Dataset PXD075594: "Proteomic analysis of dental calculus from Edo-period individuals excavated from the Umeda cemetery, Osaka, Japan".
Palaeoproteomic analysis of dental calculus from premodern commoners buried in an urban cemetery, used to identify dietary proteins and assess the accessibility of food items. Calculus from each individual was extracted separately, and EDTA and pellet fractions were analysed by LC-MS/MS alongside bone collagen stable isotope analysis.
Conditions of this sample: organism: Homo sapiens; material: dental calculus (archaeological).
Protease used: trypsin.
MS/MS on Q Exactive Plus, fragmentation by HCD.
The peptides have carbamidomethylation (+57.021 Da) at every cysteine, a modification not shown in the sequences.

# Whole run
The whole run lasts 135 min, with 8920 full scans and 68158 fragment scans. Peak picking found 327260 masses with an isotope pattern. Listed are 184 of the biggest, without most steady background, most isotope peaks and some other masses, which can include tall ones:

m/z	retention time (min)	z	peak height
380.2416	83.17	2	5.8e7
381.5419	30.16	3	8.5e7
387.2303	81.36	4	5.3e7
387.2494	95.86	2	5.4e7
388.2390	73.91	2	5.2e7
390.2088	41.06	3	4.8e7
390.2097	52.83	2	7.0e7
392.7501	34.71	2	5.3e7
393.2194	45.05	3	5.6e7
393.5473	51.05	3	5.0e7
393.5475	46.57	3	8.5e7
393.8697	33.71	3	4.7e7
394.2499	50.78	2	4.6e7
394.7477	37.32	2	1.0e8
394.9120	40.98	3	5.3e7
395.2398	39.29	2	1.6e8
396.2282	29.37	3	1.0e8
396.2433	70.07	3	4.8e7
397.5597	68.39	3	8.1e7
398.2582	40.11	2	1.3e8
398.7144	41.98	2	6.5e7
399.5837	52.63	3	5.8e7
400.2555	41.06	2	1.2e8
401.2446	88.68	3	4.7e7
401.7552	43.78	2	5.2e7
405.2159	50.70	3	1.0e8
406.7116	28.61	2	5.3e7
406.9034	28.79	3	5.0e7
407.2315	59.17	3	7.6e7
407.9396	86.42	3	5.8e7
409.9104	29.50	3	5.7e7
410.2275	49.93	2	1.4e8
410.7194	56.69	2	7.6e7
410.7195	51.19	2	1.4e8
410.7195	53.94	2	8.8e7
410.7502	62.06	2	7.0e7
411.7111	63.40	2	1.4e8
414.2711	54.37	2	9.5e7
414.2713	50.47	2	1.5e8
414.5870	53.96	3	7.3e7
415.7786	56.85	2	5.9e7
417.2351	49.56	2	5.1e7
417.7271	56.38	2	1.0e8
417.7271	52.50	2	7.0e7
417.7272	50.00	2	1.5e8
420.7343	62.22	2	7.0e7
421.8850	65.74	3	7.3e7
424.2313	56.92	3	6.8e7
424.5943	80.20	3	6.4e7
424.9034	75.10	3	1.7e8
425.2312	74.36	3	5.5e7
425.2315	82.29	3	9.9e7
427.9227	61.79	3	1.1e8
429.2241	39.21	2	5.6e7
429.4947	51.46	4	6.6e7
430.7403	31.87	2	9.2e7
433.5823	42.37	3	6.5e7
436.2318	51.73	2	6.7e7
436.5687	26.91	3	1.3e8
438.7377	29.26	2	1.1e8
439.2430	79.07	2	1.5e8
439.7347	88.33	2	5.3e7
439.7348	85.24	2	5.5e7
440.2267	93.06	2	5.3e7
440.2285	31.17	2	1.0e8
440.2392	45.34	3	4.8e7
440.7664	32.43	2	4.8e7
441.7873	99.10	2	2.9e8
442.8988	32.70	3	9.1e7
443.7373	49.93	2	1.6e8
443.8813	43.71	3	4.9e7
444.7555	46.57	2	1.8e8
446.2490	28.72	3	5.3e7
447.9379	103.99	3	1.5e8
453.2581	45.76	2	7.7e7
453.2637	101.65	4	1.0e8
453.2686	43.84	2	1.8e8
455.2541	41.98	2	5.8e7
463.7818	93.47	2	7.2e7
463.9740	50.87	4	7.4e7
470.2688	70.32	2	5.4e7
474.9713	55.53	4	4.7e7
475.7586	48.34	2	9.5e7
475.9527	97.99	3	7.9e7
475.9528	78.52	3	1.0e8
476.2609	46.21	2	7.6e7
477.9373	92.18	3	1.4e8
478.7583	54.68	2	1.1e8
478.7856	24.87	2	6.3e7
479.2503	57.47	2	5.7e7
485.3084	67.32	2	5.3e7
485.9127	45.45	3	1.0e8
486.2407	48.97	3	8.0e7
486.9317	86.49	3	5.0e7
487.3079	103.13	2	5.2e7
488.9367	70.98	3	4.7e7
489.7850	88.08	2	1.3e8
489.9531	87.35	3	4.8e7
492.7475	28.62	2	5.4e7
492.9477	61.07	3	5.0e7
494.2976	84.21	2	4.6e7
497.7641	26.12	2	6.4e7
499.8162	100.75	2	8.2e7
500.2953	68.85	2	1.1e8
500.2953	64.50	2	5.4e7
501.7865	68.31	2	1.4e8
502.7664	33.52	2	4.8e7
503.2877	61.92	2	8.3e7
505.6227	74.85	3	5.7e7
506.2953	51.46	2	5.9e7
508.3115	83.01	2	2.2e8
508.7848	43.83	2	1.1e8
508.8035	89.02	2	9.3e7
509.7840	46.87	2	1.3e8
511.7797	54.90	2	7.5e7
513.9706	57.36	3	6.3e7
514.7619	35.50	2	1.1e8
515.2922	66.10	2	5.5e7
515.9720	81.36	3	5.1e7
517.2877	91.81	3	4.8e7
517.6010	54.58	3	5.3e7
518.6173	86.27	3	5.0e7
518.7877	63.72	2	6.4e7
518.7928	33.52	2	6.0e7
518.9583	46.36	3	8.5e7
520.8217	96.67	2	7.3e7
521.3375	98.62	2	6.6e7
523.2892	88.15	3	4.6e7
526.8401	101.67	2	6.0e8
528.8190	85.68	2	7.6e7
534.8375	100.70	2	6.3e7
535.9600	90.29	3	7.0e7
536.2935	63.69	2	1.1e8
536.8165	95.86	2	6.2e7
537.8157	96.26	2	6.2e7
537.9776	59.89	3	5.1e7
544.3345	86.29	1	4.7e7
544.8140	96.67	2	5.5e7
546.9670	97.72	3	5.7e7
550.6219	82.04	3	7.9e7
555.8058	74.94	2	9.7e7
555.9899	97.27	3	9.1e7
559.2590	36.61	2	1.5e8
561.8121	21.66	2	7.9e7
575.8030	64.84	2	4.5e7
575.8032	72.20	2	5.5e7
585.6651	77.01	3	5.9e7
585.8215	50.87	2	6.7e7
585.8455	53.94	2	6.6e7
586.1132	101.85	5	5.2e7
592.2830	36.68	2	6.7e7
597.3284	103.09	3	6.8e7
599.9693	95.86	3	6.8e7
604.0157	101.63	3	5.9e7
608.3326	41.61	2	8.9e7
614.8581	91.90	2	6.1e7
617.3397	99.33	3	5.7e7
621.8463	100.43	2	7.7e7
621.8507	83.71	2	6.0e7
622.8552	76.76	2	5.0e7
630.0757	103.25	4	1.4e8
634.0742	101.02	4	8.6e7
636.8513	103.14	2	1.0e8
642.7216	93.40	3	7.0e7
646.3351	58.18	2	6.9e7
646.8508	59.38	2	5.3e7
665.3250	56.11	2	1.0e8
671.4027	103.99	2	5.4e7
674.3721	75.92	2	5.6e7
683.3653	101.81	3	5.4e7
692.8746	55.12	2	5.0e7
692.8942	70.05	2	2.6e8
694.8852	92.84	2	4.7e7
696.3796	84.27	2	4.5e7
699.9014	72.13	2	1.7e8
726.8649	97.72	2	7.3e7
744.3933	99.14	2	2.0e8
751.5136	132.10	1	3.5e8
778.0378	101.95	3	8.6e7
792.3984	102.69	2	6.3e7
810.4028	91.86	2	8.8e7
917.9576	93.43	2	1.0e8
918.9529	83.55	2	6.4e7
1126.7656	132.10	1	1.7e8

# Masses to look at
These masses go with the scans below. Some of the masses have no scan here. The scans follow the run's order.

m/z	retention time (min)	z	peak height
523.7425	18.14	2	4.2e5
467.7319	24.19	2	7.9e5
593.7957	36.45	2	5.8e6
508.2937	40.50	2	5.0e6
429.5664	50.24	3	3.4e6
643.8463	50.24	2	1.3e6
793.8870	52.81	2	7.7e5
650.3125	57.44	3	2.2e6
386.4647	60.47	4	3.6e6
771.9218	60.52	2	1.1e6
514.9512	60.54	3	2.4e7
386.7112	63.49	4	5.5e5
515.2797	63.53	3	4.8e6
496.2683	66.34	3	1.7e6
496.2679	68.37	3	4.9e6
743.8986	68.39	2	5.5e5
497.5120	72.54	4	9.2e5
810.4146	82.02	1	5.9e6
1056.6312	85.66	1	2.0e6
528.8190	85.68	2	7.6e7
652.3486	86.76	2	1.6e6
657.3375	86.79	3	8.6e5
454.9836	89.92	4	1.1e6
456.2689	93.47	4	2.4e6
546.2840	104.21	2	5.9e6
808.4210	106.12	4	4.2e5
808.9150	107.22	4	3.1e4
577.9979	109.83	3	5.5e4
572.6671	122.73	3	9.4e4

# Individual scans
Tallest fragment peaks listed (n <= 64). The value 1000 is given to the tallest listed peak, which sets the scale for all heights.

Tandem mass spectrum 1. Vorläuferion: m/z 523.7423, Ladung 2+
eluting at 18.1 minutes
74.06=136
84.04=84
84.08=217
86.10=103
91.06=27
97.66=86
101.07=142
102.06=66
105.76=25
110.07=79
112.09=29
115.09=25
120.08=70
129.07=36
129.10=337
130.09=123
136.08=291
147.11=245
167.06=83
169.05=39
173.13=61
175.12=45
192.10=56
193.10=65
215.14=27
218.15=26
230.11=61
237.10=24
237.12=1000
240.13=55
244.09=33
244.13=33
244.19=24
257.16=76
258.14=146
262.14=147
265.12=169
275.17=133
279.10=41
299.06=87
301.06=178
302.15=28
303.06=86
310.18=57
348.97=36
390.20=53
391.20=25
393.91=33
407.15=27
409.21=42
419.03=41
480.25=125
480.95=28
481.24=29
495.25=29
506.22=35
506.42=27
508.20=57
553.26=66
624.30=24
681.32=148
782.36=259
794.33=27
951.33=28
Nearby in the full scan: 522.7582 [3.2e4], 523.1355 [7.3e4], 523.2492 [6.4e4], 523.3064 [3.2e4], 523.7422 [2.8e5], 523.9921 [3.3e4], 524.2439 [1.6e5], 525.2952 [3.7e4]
Shortlist: {"TYTGAYDQK": "99%"}
Fragment ions:
147.11 → y1+
275.17 → y2+
390.20 → y3+
553.26 → y4+
624.30 → y5+
681.32 → y6+
782.36 → y7+
265.12 → b2+
129.10 → y1-H2O+
130.09 → y1-NH3+
257.16 → y2-H2O+
258.14 → y2-NH3+
74.06 → a1+
237.12 → a2+
129.07 → internal GA
230.11 → internal TGA
244.09 → internal DQ
279.10 → internal YD
407.15 → internal YDQ
84.04 → imm(Q-NH3)
84.08 → imm(K-NH3)
101.07 → imm(Q)
136.08 → imm(Y)

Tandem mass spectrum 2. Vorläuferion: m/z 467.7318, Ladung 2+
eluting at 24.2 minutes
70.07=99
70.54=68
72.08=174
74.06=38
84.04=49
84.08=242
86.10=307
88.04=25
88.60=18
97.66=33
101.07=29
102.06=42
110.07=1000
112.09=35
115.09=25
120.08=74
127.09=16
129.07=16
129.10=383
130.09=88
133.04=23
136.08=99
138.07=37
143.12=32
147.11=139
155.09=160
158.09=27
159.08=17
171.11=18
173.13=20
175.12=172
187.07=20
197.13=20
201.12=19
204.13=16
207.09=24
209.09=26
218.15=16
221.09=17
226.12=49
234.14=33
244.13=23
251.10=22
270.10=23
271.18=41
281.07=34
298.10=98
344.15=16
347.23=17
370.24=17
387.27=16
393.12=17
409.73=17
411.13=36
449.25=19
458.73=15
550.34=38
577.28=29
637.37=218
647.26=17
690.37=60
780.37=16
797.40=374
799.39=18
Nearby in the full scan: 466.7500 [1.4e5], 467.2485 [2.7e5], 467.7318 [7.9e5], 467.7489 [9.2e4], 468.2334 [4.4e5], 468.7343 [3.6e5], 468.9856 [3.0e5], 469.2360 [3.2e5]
Shortlist: {"HCSYVLR": "99%"}
Fragment ions:
175.12 → y1+
387.27 → y3+
550.34 → y4+
637.37 → y5+
797.40 → y6+
298.10 → b2+
647.26 → b5+
158.09 → y1-NH3+
271.18 → y2-NH3+
370.24 → y3-NH3+
780.37 → y6-NH3+
270.10 → a2+
251.10 → internal SY
393.12 → internal CSY-H2O
411.13 → internal CSY
72.08 → imm(V)
86.10 → imm(L/I)
110.07 → imm(H)
112.09 → imm(R-NH3)
133.04 → imm(C(cam))
136.08 → imm(Y)

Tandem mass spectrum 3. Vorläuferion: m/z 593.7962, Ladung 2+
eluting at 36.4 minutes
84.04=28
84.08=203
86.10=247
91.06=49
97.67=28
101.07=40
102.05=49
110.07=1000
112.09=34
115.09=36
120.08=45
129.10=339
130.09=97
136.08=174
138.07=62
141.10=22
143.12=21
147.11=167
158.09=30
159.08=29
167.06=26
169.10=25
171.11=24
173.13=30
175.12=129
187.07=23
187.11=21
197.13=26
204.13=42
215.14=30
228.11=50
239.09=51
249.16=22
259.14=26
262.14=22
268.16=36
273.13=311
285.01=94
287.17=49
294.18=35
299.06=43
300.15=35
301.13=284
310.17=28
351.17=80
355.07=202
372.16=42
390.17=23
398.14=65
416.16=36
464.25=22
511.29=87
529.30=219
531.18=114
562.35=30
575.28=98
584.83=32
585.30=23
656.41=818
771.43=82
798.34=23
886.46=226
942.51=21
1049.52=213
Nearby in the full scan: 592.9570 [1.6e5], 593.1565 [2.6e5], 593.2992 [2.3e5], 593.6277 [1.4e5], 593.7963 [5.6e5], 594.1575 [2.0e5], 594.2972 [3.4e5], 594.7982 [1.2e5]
Shortlist: {"HYN(+0.98)DPAVITR": "99%"}
Fragment ions:
175.12 → y1+
656.41 → y6+
771.43 → y7+
886.46 → y8+
1049.52 → y9+
301.13 → b2+
416.16 → b3+
531.18 → b4+
798.34 → b7+
158.09 → y1-NH3+
259.14 → y2-NH3+
398.14 → b3-H2O+
273.13 → a2+
141.10 → internal PA-CO
143.12 → internal AV-CO
169.10 → internal PA
171.11 → internal AV
197.13 → internal IT-H2O
215.14 → internal IT
268.16 → internal PAV
86.10 → imm(L/I)
110.07 → imm(H)
112.09 → imm(R-NH3)
136.08 → imm(Y)

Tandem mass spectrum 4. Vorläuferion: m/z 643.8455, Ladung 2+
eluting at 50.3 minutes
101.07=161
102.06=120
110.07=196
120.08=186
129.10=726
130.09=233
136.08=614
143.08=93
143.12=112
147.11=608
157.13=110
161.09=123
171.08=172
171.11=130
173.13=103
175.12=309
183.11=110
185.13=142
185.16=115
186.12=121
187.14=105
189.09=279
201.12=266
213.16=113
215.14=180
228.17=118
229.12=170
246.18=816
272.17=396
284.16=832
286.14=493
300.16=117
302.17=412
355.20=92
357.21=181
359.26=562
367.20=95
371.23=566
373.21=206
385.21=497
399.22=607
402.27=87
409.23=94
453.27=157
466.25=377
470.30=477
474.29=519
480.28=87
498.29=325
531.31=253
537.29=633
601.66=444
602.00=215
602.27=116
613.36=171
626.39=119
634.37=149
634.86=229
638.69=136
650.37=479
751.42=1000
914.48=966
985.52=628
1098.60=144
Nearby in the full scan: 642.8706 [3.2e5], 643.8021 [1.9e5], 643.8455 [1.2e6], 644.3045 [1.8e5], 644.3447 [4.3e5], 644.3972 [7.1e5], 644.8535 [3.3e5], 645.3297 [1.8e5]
Shortlist: {"STLAYTLAGHPR": "99%"}
Fragment ions:
175.12 → y1+
272.17 → y2+
409.23 → y3+
466.25 → y4+
537.29 → y5+
650.37 → y6+
751.42 → y7+
914.48 → y8+
985.52 → y9+
1098.60 → y10+
189.09 → b2+
302.17 → b3+
373.21 → b4+
171.08 → b2-H2O+
284.16 → b3-H2O+
355.20 → b4-H2O+
161.09 → a2+
157.13 → internal LA-CO
185.13 → internal LA
187.14 → internal TL-CO
215.14 → internal TL
110.07 → imm(H)
136.08 → imm(Y)

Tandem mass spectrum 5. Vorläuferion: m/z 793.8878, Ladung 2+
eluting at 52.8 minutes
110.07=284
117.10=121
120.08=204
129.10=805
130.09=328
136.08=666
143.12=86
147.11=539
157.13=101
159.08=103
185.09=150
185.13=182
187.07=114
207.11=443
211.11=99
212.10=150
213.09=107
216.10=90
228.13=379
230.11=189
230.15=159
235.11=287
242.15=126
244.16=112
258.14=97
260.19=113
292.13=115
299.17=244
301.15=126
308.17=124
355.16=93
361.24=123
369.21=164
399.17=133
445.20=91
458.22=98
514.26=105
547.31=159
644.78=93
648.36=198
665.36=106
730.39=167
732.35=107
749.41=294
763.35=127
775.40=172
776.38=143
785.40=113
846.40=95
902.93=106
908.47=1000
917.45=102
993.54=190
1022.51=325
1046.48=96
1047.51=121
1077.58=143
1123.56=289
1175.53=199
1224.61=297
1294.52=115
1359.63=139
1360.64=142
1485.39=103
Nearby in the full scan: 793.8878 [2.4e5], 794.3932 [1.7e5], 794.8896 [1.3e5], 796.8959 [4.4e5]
Shortlist: {"VQALEEANNDLENK": "90%"}
Fragment ions:
147.11 → y1+
732.35 → y6+
846.40 → y7+
1046.48 → y9+
1359.63 → y12+
228.13 → b2+
299.17 → b3+
129.10 → y1-H2O+
130.09 → y1-NH3+
211.11 → b2-NH3+

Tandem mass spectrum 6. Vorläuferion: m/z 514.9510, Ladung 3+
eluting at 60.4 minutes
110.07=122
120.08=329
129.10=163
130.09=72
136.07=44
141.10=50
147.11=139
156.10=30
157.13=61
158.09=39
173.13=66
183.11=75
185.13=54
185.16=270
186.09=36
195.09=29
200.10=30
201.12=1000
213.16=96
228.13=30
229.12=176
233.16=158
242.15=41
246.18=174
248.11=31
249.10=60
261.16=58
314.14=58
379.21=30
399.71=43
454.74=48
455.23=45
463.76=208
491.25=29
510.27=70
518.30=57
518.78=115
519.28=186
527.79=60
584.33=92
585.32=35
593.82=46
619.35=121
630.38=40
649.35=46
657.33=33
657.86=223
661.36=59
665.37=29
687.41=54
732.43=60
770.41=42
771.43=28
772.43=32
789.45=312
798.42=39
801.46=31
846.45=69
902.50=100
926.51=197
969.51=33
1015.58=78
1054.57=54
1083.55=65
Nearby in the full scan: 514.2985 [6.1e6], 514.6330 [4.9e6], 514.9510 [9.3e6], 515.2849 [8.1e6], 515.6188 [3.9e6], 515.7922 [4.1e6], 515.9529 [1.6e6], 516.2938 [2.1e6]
Shortlist: {"DLFIQHGLTTNRK": "99%"}
Fragment ions:
147.11 → y1+
518.30 → y4+
619.35 → y5+
732.43 → y6+
789.45 → y7+
926.51 → y8+
463.76 → y8++
1054.57 → y9+
527.79 → y9++
584.33 → y10++
657.86 → y11++
229.12 → b2+
129.10 → y1-H2O+
130.09 → y1-NH3+
772.43 → y7-NH3+
518.78 → y9-H2O++
519.28 → y9-NH3++
649.35 → y11-NH3++
201.12 → a2+
195.09 → internal HG
233.16 → internal LF-CO
242.15 → internal IQ
261.16 → internal LF
379.21 → internal IQH
110.07 → imm(H)
120.08 → imm(F)

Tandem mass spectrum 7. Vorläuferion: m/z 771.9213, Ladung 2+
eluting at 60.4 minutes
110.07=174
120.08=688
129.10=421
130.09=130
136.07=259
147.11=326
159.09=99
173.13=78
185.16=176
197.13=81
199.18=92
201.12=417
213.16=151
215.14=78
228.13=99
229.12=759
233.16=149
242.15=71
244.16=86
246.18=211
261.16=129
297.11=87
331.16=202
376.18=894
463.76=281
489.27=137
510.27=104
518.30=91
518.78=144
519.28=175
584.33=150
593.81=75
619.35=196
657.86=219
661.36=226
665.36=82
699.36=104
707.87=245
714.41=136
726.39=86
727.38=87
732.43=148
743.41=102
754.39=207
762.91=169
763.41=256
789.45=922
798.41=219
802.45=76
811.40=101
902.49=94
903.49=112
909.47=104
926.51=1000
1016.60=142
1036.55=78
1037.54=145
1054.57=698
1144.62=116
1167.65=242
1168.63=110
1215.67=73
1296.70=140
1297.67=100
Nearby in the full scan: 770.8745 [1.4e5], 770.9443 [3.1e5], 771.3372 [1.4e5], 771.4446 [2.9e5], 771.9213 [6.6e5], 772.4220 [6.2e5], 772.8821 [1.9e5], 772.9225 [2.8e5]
Same neutral mass as scan 6, at another charge and at about the same time. Recurring here: that scan's y5+, y6+, y7+, y8+, y8++, y9+, y10++ and y11++.
Shortlist: {"DLFIQHGLTTNRK": "99%"}
Fragment ions:
147.11 → y1+
518.30 → y4+
619.35 → y5+
732.43 → y6+
789.45 → y7+
926.51 → y8+
463.76 → y8++
1054.57 → y9+
1167.65 → y10+
584.33 → y10++
657.86 → y11++
714.41 → y12++
229.12 → b2+
376.18 → b3+
489.27 → b4+
754.39 → b6+
129.10 → y1-H2O+
130.09 → y1-NH3+
1036.55 → y9-H2O+
1037.54 → y9-NH3+
518.78 → y9-H2O++
519.28 → y9-NH3++
1296.70 → y11-H2O+
201.12 → a2+
726.39 → a6+
762.91 → parent-H2O++
763.41 → parent-NH3++
197.13 → internal LT-H2O
215.14 → internal LT
233.16 → internal LF-CO
242.15 → internal IQ
261.16 → internal LF
110.07 → imm(H)
120.08 → imm(F)

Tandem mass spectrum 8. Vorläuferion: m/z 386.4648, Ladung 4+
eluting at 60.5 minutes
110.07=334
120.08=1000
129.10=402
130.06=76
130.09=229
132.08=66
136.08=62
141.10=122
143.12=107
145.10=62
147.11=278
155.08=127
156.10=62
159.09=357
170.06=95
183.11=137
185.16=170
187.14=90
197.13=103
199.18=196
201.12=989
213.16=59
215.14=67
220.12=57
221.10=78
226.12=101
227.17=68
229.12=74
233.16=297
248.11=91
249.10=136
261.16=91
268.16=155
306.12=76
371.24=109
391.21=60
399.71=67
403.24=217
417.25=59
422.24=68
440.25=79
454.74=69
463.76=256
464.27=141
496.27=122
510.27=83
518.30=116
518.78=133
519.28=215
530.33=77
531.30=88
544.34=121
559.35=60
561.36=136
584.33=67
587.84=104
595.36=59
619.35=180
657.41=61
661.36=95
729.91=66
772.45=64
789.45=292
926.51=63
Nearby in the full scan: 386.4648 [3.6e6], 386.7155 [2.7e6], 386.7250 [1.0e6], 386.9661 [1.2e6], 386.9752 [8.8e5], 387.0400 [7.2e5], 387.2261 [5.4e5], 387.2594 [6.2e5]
The same neutral mass as scan 6, at another charge and at about the same time. The peaks in common include scan 6's b2+, y1+, y4+, y5+, y7+, y8+, y8++ and y10++.
Shortlist: {"DLFIQHGLTTNRK": "99%"}
Fragment ions:
147.11 → y1+
417.25 → y3+
518.30 → y4+
619.35 → y5+
789.45 → y7+
926.51 → y8+
463.76 → y8++
584.33 → y10++
229.12 → b2+
129.10 → y1-H2O+
130.09 → y1-NH3+
518.78 → y9-H2O++
519.28 → y9-NH3++
201.12 → a2+
187.14 → internal LT-CO
197.13 → internal LT-H2O
215.14 → internal LT
233.16 → internal LF-CO
261.16 → internal LF
110.07 → imm(H)
120.08 → imm(F)

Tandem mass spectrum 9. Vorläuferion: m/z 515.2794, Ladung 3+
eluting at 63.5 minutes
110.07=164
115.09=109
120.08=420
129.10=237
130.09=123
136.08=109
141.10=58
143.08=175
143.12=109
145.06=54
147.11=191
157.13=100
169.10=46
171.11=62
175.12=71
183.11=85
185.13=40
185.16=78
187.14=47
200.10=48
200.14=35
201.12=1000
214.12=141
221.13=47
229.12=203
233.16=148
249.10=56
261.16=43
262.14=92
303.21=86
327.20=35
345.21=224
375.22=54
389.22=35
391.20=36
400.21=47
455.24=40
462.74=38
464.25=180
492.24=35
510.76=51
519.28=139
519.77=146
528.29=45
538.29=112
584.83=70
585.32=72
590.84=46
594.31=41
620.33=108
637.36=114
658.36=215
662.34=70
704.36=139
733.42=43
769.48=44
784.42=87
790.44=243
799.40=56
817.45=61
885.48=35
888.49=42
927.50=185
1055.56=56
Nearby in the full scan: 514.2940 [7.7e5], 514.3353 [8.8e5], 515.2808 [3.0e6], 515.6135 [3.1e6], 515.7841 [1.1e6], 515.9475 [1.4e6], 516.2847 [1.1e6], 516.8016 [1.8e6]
Against scan 6, the neutral mass is about 0.99 Da heavier. Recurring here: that scan's b2+ and y1+. Moved by the same mass, divided by the ion's charge: scan 6's y5+ to 620.33, y6+ to 733.42, y7+ to 790.44, y8+ to 927.50, y8++ to 464.25.
Shortlist: {"DLFIQHGLTTN(+0.98)RK": "98%"}
Fragment ions:
147.11 → y1+
303.21 → y2+
620.33 → y5+
733.42 → y6+
790.44 → y7+
927.50 → y8+
464.25 → y8++
1055.56 → y9+
528.29 → y9++
584.83 → y10++
658.36 → y11++
229.12 → b2+
129.10 → y1-H2O+
130.09 → y1-NH3+
519.77 → y9-NH3++
201.12 → a2+
143.12 → internal GL-CO
171.11 → internal GL
233.16 → internal LF-CO
261.16 → internal LF
389.22 → internal FIQ
110.07 → imm(H)
120.08 → imm(F)
585.32 → y10++ 13C

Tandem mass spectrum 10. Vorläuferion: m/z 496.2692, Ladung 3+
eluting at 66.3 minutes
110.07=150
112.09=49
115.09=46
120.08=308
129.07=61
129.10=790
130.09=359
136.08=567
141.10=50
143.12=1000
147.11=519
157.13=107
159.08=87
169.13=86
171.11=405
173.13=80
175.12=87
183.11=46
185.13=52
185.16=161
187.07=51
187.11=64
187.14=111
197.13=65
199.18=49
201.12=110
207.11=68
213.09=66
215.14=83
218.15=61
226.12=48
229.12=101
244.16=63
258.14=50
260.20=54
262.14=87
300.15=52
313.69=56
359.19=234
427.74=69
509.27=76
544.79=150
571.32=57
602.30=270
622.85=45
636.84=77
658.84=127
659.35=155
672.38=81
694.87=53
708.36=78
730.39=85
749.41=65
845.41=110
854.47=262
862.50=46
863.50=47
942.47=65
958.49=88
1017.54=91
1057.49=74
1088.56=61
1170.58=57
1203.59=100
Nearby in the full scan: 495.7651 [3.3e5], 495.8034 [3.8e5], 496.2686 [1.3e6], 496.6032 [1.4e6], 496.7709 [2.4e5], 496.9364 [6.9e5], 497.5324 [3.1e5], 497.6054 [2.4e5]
Shortlist: {"AVLDAYPRIEPDK": "99%"}
Fragment ions:
147.11 → y1+
262.14 → y2+
359.19 → y3+
854.47 → y7+
427.74 → y7++
1017.54 → y8+
509.27 → y8++
1088.56 → y9+
544.79 → y9++
1203.59 → y10+
602.30 → y10++
658.84 → y11++
171.11 → b2+
129.10 → y1-H2O+
130.09 → y1-NH3+
143.12 → a2+
159.08 → internal DA-CO
187.07 → internal DA
201.12 → internal LD-CO
213.09 → internal PD
229.12 → internal LD
300.15 → internal LDA
708.36 → internal PRIEPD
112.09 → imm(R-NH3)
136.08 → imm(Y)
659.35 → y11++ 13C

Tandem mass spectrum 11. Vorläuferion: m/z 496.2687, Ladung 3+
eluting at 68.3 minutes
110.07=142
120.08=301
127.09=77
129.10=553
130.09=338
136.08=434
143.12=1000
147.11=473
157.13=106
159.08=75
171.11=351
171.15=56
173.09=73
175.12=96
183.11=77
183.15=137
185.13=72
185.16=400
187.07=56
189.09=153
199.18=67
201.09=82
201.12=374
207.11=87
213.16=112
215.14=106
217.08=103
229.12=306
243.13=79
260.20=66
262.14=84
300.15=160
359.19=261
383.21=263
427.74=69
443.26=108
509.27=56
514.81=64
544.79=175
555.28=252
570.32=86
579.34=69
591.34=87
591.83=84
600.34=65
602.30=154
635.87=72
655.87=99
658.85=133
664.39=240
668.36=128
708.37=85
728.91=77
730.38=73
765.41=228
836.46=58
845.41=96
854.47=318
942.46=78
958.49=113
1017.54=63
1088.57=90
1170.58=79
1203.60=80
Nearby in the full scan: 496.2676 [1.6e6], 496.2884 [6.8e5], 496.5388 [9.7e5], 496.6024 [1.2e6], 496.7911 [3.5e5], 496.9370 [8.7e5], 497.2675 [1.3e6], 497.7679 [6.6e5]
The same precursor as scan 10, but 2 min later. The peaks in common include that scan's y7++, y8+, y8++, y9+, y9++, y10+, y10++ and y11++.
Shortlist: {"AVLDAYPRIEPDK": "99%"}
Fragment ions:
147.11 → y1+
262.14 → y2+
359.19 → y3+
854.47 → y7+
427.74 → y7++
1017.54 → y8+
509.27 → y8++
1088.57 → y9+
544.79 → y9++
1203.60 → y10+
602.30 → y10++
658.85 → y11++
171.11 → b2+
730.38 → b7+
129.10 → y1-H2O+
130.09 → y1-NH3+
836.46 → y7-H2O+
143.12 → a2+
159.08 → internal DA-CO
185.16 → internal VL-CO
187.07 → internal DA
201.12 → internal LD-CO
213.16 → internal VL
215.14 → internal IE-CO
229.12 → internal LD
243.13 → internal IE
300.15 → internal LDA
708.37 → internal PRIEPD
136.08 → imm(Y)

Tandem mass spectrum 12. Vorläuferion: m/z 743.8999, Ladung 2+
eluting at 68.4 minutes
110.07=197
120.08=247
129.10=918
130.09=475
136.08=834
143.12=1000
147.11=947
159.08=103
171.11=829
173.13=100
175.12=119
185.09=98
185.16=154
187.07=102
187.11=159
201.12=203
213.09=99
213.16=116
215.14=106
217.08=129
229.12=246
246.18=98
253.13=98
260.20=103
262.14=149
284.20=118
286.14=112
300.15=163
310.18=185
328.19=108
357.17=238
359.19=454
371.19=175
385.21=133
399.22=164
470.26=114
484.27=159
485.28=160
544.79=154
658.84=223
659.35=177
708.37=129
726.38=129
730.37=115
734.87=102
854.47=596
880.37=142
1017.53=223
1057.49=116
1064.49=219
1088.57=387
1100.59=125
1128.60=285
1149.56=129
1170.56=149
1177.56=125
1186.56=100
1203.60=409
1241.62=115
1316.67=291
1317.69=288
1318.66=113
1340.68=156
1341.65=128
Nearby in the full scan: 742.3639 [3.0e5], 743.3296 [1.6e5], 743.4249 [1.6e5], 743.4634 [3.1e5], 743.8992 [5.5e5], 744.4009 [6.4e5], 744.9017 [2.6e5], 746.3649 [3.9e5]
The same neutral mass as scan 10, in a different charge state, but 2 min later. Shared peaks include scan 10's y2+, y3+, y7+, y8+, y9+, y9++, y10+ and y11++.
Shortlist: {"AVLDAYPRIEPDK": "99%"}
Fragment ions:
147.11 → y1+
262.14 → y2+
359.19 → y3+
854.47 → y7+
1017.53 → y8+
1088.57 → y9+
544.79 → y9++
1203.60 → y10+
1316.67 → y11+
658.84 → y11++
171.11 → b2+
284.20 → b3+
399.22 → b4+
470.26 → b5+
730.37 → b7+
1128.60 → b10+
1340.68 → b12+
129.10 → y1-H2O+
130.09 → y1-NH3+
1186.56 → y10-NH3+
143.12 → a2+
159.08 → internal DA-CO
185.09 → internal PD-CO
185.16 → internal VL-CO
187.07 → internal DA
201.12 → internal LD-CO
213.09 → internal PD
213.16 → internal VL
229.12 → internal LD
300.15 → internal LDA
328.19 → internal VLD
708.37 → internal PRIEPD
136.08 → imm(Y)

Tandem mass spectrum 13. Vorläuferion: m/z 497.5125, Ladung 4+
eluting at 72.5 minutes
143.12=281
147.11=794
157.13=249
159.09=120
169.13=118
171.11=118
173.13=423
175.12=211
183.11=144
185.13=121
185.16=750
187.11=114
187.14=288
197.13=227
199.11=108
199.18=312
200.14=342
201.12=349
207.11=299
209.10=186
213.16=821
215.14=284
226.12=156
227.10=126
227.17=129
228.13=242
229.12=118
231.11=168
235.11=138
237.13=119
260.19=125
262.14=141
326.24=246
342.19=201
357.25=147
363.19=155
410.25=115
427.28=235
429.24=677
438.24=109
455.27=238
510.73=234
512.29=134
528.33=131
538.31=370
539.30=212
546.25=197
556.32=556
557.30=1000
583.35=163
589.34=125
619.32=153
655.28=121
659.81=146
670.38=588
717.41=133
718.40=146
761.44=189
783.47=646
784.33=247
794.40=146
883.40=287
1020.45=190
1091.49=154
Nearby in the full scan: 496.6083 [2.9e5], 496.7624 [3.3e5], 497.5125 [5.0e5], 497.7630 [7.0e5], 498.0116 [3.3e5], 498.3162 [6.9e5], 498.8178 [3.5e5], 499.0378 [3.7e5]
Shortlist: {"QRGITINIAHVEYETDK": "99%"}
Fragment ions:
147.11 → y1+
262.14 → y2+
363.19 → y3+
784.33 → y6+
883.40 → y7+
1020.45 → y8+
510.73 → y8++
1091.49 → y9+
546.25 → y9++
659.81 → y11++
342.19 → b3+
455.27 → b4+
556.32 → b5+
438.24 → b4-NH3+
538.31 → b5-H2O+
539.30 → b5-NH3+
427.28 → a4+

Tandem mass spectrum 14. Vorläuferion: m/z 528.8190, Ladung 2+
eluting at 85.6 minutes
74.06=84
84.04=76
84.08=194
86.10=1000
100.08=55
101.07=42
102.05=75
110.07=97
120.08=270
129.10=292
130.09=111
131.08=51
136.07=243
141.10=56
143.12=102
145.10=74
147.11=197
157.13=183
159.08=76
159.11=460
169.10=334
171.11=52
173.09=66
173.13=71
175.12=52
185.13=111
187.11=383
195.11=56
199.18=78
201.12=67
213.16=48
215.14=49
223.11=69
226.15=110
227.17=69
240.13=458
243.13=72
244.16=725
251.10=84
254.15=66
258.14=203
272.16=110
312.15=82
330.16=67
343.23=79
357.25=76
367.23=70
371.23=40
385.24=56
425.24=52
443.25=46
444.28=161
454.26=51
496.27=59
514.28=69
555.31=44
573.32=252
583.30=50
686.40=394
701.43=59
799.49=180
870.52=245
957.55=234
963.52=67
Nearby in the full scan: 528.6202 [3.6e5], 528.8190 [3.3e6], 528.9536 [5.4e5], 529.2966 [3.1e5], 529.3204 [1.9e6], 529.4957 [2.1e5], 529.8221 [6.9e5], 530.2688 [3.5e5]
Shortlist: {"VSALLESLPK": "99%"}
Fragment ions:
147.11 → y1+
244.16 → y2+
357.25 → y3+
444.28 → y4+
573.32 → y5+
686.40 → y6+
799.49 → y7+
870.52 → y8+
957.55 → y9+
187.11 → b2+
258.14 → b3+
371.23 → b4+
129.10 → y1-H2O+
130.09 → y1-NH3+
226.15 → y2-H2O+
555.31 → y5-H2O+
169.10 → b2-H2O+
240.13 → b3-H2O+
159.11 → a2+
343.23 → a4+
131.08 → internal SA-CO
157.13 → internal AL-CO
159.08 → internal SA
173.13 → internal SL-CO
185.13 → internal AL
199.18 → internal LL-CO
201.12 → internal SL
215.14 → internal LE-CO
227.17 → internal LL
243.13 → internal LE
254.15 → internal SAL-H2O
272.16 → internal SAL
312.15 → internal LES-H2O
330.16 → internal LES
385.24 → internal SALL
443.25 → internal LLES
84.04 → imm(E-H2O)
84.08 → imm(K-NH3)
86.10 → imm(L/I)
102.05 → imm(E)

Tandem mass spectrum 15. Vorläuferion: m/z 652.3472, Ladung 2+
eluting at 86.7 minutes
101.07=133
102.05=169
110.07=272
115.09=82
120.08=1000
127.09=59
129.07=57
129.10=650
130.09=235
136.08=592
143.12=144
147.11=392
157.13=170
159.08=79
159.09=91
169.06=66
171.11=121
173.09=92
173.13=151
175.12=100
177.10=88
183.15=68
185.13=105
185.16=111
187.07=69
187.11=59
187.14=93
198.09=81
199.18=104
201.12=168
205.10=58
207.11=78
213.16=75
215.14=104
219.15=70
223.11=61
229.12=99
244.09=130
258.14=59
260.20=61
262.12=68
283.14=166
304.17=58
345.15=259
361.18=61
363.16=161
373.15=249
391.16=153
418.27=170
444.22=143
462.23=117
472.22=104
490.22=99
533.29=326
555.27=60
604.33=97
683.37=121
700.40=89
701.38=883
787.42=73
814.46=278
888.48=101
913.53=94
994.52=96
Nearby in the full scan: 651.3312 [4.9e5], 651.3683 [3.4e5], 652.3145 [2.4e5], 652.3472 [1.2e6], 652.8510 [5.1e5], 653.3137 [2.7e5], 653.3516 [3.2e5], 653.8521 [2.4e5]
Shortlist: {"EGGFVIPAN(+0.98)GTLK": "99%"}
Fragment ions:
147.11 → y1+
260.20 → y2+
418.27 → y4+
533.29 → y5+
604.33 → y6+
701.38 → y7+
814.46 → y8+
913.53 → y9+
187.07 → b2+
244.09 → b3+
391.16 → b4+
490.22 → b5+
129.10 → y1-H2O+
130.09 → y1-NH3+
683.37 → y7-H2O+
169.06 → b2-H2O+
373.15 → b4-H2O+
472.22 → b5-H2O+
102.05 → a1+
159.08 → a2+
363.16 → a4+
462.23 → a5+
177.10 → internal GF-CO
185.16 → internal VI-CO
187.14 → internal TL-CO
205.10 → internal GF
213.16 → internal VI
215.14 → internal TL
262.12 → internal GGF
304.17 → internal GFV
361.18 → internal GGFV
555.27 → internal PAN(+0.98)GTL
120.08 → imm(F)

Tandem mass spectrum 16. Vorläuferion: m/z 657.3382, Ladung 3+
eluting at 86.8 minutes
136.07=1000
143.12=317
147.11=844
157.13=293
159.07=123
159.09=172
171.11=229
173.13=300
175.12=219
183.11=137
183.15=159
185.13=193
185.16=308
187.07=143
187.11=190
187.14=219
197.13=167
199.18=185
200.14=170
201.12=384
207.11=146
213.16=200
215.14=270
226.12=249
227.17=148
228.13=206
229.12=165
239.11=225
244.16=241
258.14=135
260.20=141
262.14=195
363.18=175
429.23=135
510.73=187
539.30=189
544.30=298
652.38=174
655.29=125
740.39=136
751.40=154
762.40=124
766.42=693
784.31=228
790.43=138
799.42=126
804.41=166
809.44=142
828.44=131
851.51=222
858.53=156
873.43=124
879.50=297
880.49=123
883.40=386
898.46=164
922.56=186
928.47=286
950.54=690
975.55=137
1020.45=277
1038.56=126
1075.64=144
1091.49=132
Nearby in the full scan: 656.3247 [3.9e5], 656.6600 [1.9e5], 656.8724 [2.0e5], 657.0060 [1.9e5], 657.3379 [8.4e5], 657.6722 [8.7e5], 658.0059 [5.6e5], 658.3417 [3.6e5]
Compared with scan 13, this peptide measures about 17.03 Da lighter. The peaks in common include that scan's y1+, y2+, y3+, y7+, y8+, y8++ and y9+. Shifted by that mass: scan 13's b5+ to 539.30.
Shortlist: {"(-17.03)-QRGITINIAHVEYETDK": "99%"}
Fragment ions:
147.11 → y1+
262.14 → y2+
363.18 → y3+
655.29 → y5+
883.40 → y7+
1020.45 → y8+
510.73 → y8++
1091.49 → y9+
539.30 → b5+
652.38 → b6+
766.42 → b7+
879.50 → b8+
950.54 → b9+
544.30 → b10++
804.41 → b14++
136.07 → imm(Y)

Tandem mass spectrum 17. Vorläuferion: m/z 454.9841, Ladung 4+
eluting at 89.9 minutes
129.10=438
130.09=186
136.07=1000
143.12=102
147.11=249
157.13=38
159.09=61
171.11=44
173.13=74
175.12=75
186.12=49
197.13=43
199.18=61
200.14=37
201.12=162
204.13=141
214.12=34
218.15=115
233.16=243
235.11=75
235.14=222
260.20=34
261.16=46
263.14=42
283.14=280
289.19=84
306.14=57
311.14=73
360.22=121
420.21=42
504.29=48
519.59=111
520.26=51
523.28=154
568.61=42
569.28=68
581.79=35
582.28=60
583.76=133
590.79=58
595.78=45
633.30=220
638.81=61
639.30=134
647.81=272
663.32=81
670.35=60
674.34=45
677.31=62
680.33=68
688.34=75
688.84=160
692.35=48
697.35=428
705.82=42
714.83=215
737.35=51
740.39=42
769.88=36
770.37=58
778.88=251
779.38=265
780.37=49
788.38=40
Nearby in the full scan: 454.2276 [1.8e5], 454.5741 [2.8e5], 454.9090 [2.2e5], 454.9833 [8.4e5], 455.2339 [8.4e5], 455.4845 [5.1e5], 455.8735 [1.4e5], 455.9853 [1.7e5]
Shortlist: unknown

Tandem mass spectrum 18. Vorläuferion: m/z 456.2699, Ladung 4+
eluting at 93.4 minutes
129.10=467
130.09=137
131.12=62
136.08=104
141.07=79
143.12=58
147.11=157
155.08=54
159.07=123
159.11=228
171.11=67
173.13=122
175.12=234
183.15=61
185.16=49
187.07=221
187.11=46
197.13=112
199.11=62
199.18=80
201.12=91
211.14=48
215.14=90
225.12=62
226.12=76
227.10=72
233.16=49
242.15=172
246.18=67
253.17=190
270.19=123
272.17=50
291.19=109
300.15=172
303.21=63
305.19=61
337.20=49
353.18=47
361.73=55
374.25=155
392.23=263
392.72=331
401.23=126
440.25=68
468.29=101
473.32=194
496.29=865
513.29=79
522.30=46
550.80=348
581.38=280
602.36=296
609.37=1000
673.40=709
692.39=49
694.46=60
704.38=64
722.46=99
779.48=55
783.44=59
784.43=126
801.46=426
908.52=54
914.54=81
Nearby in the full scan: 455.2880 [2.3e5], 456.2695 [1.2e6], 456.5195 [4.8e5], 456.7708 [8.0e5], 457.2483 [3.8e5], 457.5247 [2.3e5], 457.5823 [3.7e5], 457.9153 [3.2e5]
Shortlist: not identified

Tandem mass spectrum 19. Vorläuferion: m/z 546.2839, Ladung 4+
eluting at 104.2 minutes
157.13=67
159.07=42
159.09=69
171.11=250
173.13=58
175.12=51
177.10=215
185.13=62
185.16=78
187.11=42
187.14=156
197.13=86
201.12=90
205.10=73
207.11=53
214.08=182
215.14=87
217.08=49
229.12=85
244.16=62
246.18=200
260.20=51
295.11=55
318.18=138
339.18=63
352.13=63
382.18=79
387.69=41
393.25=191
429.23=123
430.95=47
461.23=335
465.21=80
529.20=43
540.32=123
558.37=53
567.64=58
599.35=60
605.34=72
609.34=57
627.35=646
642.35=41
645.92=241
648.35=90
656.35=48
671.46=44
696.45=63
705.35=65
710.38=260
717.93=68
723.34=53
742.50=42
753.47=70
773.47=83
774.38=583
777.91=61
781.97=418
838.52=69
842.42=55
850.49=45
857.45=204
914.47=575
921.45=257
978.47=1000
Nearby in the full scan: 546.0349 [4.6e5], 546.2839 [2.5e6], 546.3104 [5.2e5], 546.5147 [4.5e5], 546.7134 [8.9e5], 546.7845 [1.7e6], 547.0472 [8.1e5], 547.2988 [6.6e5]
Shortlist: {"SFRQWFDSNEAAALLARAK picked at isotope +1": "40%", "SFRQWFDSN(+0.98)EAAALLARAK": "15%"}
A deamidated peptide is hard to tell from a heavier isotope of the unmodified one.
Fragment ions for the leading candidate:
558.37 → y5+
671.46 → y6+
742.50 → y7+
705.35 → b5+
201.12 → y2-NH3+
656.35 → y13-H2O++
207.11 → a2+
159.09 → imm(W)

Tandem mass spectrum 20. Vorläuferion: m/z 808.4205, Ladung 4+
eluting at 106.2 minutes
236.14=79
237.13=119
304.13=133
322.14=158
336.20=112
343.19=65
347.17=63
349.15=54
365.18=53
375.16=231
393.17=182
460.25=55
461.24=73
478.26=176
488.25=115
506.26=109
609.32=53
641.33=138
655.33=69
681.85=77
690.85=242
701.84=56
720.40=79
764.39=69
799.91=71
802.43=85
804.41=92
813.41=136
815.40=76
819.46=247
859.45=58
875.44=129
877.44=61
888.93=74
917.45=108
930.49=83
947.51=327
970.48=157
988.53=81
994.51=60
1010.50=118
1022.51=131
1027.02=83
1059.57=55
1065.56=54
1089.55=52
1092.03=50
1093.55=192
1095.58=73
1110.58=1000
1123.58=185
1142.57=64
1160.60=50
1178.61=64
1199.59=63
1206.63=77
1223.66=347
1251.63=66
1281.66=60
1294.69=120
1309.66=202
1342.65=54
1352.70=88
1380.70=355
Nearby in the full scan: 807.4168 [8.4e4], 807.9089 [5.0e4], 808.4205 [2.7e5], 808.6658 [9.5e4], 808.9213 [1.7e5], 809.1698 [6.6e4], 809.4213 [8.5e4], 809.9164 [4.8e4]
Shortlist: {"VHVVLN(+0.98)GIDTELWQPRPTFDEAEHSVLK": "70%", "VHVVLNGIDTELWQPRPTFDEAEHSVLK picked at isotope +1": "10%"}
A deamidated peptide is hard to tell from a heavier isotope of the unmodified one.
Fragment ions for the leading candidate:
813.41 → y14++
877.44 → y15++
970.48 → y16++
1027.02 → y17++
1199.59 → y20++
237.13 → b2+
336.20 → b3+
720.40 → b7+
804.41 → y14-H2O++

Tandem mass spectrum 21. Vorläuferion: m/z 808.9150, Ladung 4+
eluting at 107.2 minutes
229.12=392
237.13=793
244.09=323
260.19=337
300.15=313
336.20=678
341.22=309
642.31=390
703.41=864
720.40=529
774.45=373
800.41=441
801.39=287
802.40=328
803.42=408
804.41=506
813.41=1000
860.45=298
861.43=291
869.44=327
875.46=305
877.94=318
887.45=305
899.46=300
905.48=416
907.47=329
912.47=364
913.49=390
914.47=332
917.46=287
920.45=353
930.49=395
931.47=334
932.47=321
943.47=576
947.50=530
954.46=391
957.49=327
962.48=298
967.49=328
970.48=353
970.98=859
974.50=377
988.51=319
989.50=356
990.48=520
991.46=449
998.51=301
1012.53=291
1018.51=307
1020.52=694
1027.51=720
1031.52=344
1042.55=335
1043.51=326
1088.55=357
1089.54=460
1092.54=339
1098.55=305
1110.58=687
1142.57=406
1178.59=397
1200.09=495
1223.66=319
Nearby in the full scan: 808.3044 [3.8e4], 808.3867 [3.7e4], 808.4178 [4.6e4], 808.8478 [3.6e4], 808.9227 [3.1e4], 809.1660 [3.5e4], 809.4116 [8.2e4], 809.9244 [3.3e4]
Shortlist: {"VHVVLN(+0.98)GIDTELWQPRPTFDEAEHSVLK picked at isotope +2": "80%", "VHVVLNGIDTELWQ(+0.98)PRPTFDEAEHSVLK picked at isotope +2": "5%"}
Fragment ions for the leading candidate:
260.19 → y2+
912.47 → y8+
1027.51 → y9+
813.41 → y14++
970.48 → y16++
237.13 → b2+
336.20 → b3+
720.40 → b7+
1178.59 → b11+
803.42 → b14++
804.41 → y14-H2O++
1018.51 → y17-NH3++
930.49 → b9-H2O+
931.47 → b9-NH3+
1020.52 → b18-NH3++

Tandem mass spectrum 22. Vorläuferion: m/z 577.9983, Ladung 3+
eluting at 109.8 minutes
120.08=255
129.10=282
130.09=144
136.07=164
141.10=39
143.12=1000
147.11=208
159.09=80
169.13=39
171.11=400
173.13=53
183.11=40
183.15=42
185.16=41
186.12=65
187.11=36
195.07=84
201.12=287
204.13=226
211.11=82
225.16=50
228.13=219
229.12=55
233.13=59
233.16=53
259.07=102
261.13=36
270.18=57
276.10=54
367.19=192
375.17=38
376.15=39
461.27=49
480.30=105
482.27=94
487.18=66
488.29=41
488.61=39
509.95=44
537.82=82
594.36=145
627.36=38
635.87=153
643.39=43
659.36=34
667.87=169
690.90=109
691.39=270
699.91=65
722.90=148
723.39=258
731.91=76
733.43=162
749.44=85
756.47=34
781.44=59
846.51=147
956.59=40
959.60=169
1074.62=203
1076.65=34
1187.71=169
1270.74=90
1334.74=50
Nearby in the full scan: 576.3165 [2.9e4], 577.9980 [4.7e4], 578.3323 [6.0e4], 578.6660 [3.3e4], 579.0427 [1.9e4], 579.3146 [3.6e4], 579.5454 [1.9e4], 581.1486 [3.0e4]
Shortlist: {"GIVQM(+15.99)LDLLRPIYGK": "99%"}
Fragment ions:
147.11 → y1+
204.13 → y2+
367.19 → y3+
733.43 → y6+
846.51 → y7+
959.60 → y8+
480.30 → y8++
1074.62 → y9+
537.82 → y9++
1187.71 → y10+
594.36 → y10++
1334.74 → y11+
667.87 → y11++
731.91 → y12++
781.44 → y13++
171.11 → b2+
270.18 → b3+
129.10 → y1-H2O+
130.09 → y1-NH3+
186.12 → y2-H2O+
187.11 → y2-NH3+
1270.74 → y11-CH4SO+
635.87 → y11-CH4SO++
659.36 → y11-NH3++
699.91 → y12-CH4SO++
722.90 → y12-H2O++
723.39 → y12-NH3++
749.44 → y13-CH4SO++
143.12 → a2+
201.12 → internal LD-CO
228.13 → internal VQ
229.12 → internal LD
233.13 → internal M(+15.99)L-CO
261.13 → internal M(+15.99)L
276.10 → internal QM(+15.99)
375.17 → internal VQM(+15.99)
136.07 → imm(Y)

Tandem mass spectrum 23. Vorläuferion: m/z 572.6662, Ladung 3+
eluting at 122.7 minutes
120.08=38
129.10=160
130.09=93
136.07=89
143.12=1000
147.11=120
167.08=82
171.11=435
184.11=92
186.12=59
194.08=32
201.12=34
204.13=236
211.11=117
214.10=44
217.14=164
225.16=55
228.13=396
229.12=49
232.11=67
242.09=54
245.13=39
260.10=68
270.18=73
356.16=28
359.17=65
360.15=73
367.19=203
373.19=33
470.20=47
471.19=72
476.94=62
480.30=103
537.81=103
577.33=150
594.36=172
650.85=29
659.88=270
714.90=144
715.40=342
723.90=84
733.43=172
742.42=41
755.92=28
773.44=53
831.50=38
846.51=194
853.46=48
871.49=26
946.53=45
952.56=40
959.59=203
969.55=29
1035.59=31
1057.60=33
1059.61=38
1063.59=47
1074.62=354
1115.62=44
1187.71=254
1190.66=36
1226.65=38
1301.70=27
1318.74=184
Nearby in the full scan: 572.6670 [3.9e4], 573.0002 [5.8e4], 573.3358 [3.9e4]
Relative to scan 22, this peptide measures about 16.00 Da lighter. Shared peaks include that scan's y6+, y7+, y8+, y8++, y9+, y9++, y10+ and y10++. Moved by the same mass, divided by the ion's charge: that scan's y11+ to 1318.74, y11++ to 659.88, y12++ to 723.90, y13++ to 773.44.
Shortlist: {"GIVQMLDLLRPIYGK": "99%"}
Fragment ions:
147.11 → y1+
204.13 → y2+
367.19 → y3+
577.33 → y5+
733.43 → y6+
846.51 → y7+
959.59 → y8+
480.30 → y8++
1074.62 → y9+
537.81 → y9++
1187.71 → y10+
594.36 → y10++
1318.74 → y11+
659.88 → y11++
723.90 → y12++
773.44 → y13++
171.11 → b2+
270.18 → b3+
129.10 → y1-H2O+
130.09 → y1-NH3+
186.12 → y2-H2O+
1057.60 → y9-NH3+
714.90 → y12-H2O++
715.40 → y12-NH3++
143.12 → a2+
201.12 → internal LD-CO
217.14 → internal ML-CO
228.13 → internal VQ
229.12 → internal LD
232.11 → internal QM-CO
245.13 → internal ML
260.10 → internal QM
359.17 → internal VQM
360.15 → internal MLD
373.19 → internal QML
136.07 → imm(Y)

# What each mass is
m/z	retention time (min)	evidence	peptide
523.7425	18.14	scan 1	TYTGAYDQK
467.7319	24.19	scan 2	HCSYVLR
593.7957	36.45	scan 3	HYN(+0.98)DPAVITR
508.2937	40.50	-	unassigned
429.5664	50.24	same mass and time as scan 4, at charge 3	STLAYTLAGHPR
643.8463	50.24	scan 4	STLAYTLAGHPR
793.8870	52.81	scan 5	VQALEEANNDLENK
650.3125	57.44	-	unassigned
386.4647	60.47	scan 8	DLFIQHGLTTNRK
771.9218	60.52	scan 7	DLFIQHGLTTNRK
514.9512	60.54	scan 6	DLFIQHGLTTNRK
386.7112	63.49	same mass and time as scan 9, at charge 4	DLFIQHGLTTN(+0.98)RK
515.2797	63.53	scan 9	DLFIQHGLTTN(+0.98)RK
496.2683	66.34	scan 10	AVLDAYPRIEPDK
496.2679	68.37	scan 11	AVLDAYPRIEPDK
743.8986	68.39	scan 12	AVLDAYPRIEPDK
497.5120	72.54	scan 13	QRGITINIAHVEYETDK
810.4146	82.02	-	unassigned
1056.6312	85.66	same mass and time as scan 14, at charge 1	VSALLESLPK
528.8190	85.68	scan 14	VSALLESLPK
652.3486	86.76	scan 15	EGGFVIPAN(+0.98)GTLK
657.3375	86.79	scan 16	(-17.03)-QRGITINIAHVEYETDK
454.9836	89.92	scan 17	unassigned
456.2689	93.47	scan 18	unassigned
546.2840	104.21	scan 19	SFRQWFDSNEAAALLARAK picked at isotope +1 (only a guess)
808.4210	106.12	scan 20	VHVVLN(+0.98)GIDTELWQPRPTFDEAEHSVLK (uncertain)
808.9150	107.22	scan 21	VHVVLN(+0.98)GIDTELWQPRPTFDEAEHSVLK picked at isotope +2 (uncertain)
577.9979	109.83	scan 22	GIVQM(+15.99)LDLLRPIYGK
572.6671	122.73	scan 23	GIVQMLDLLRPIYGK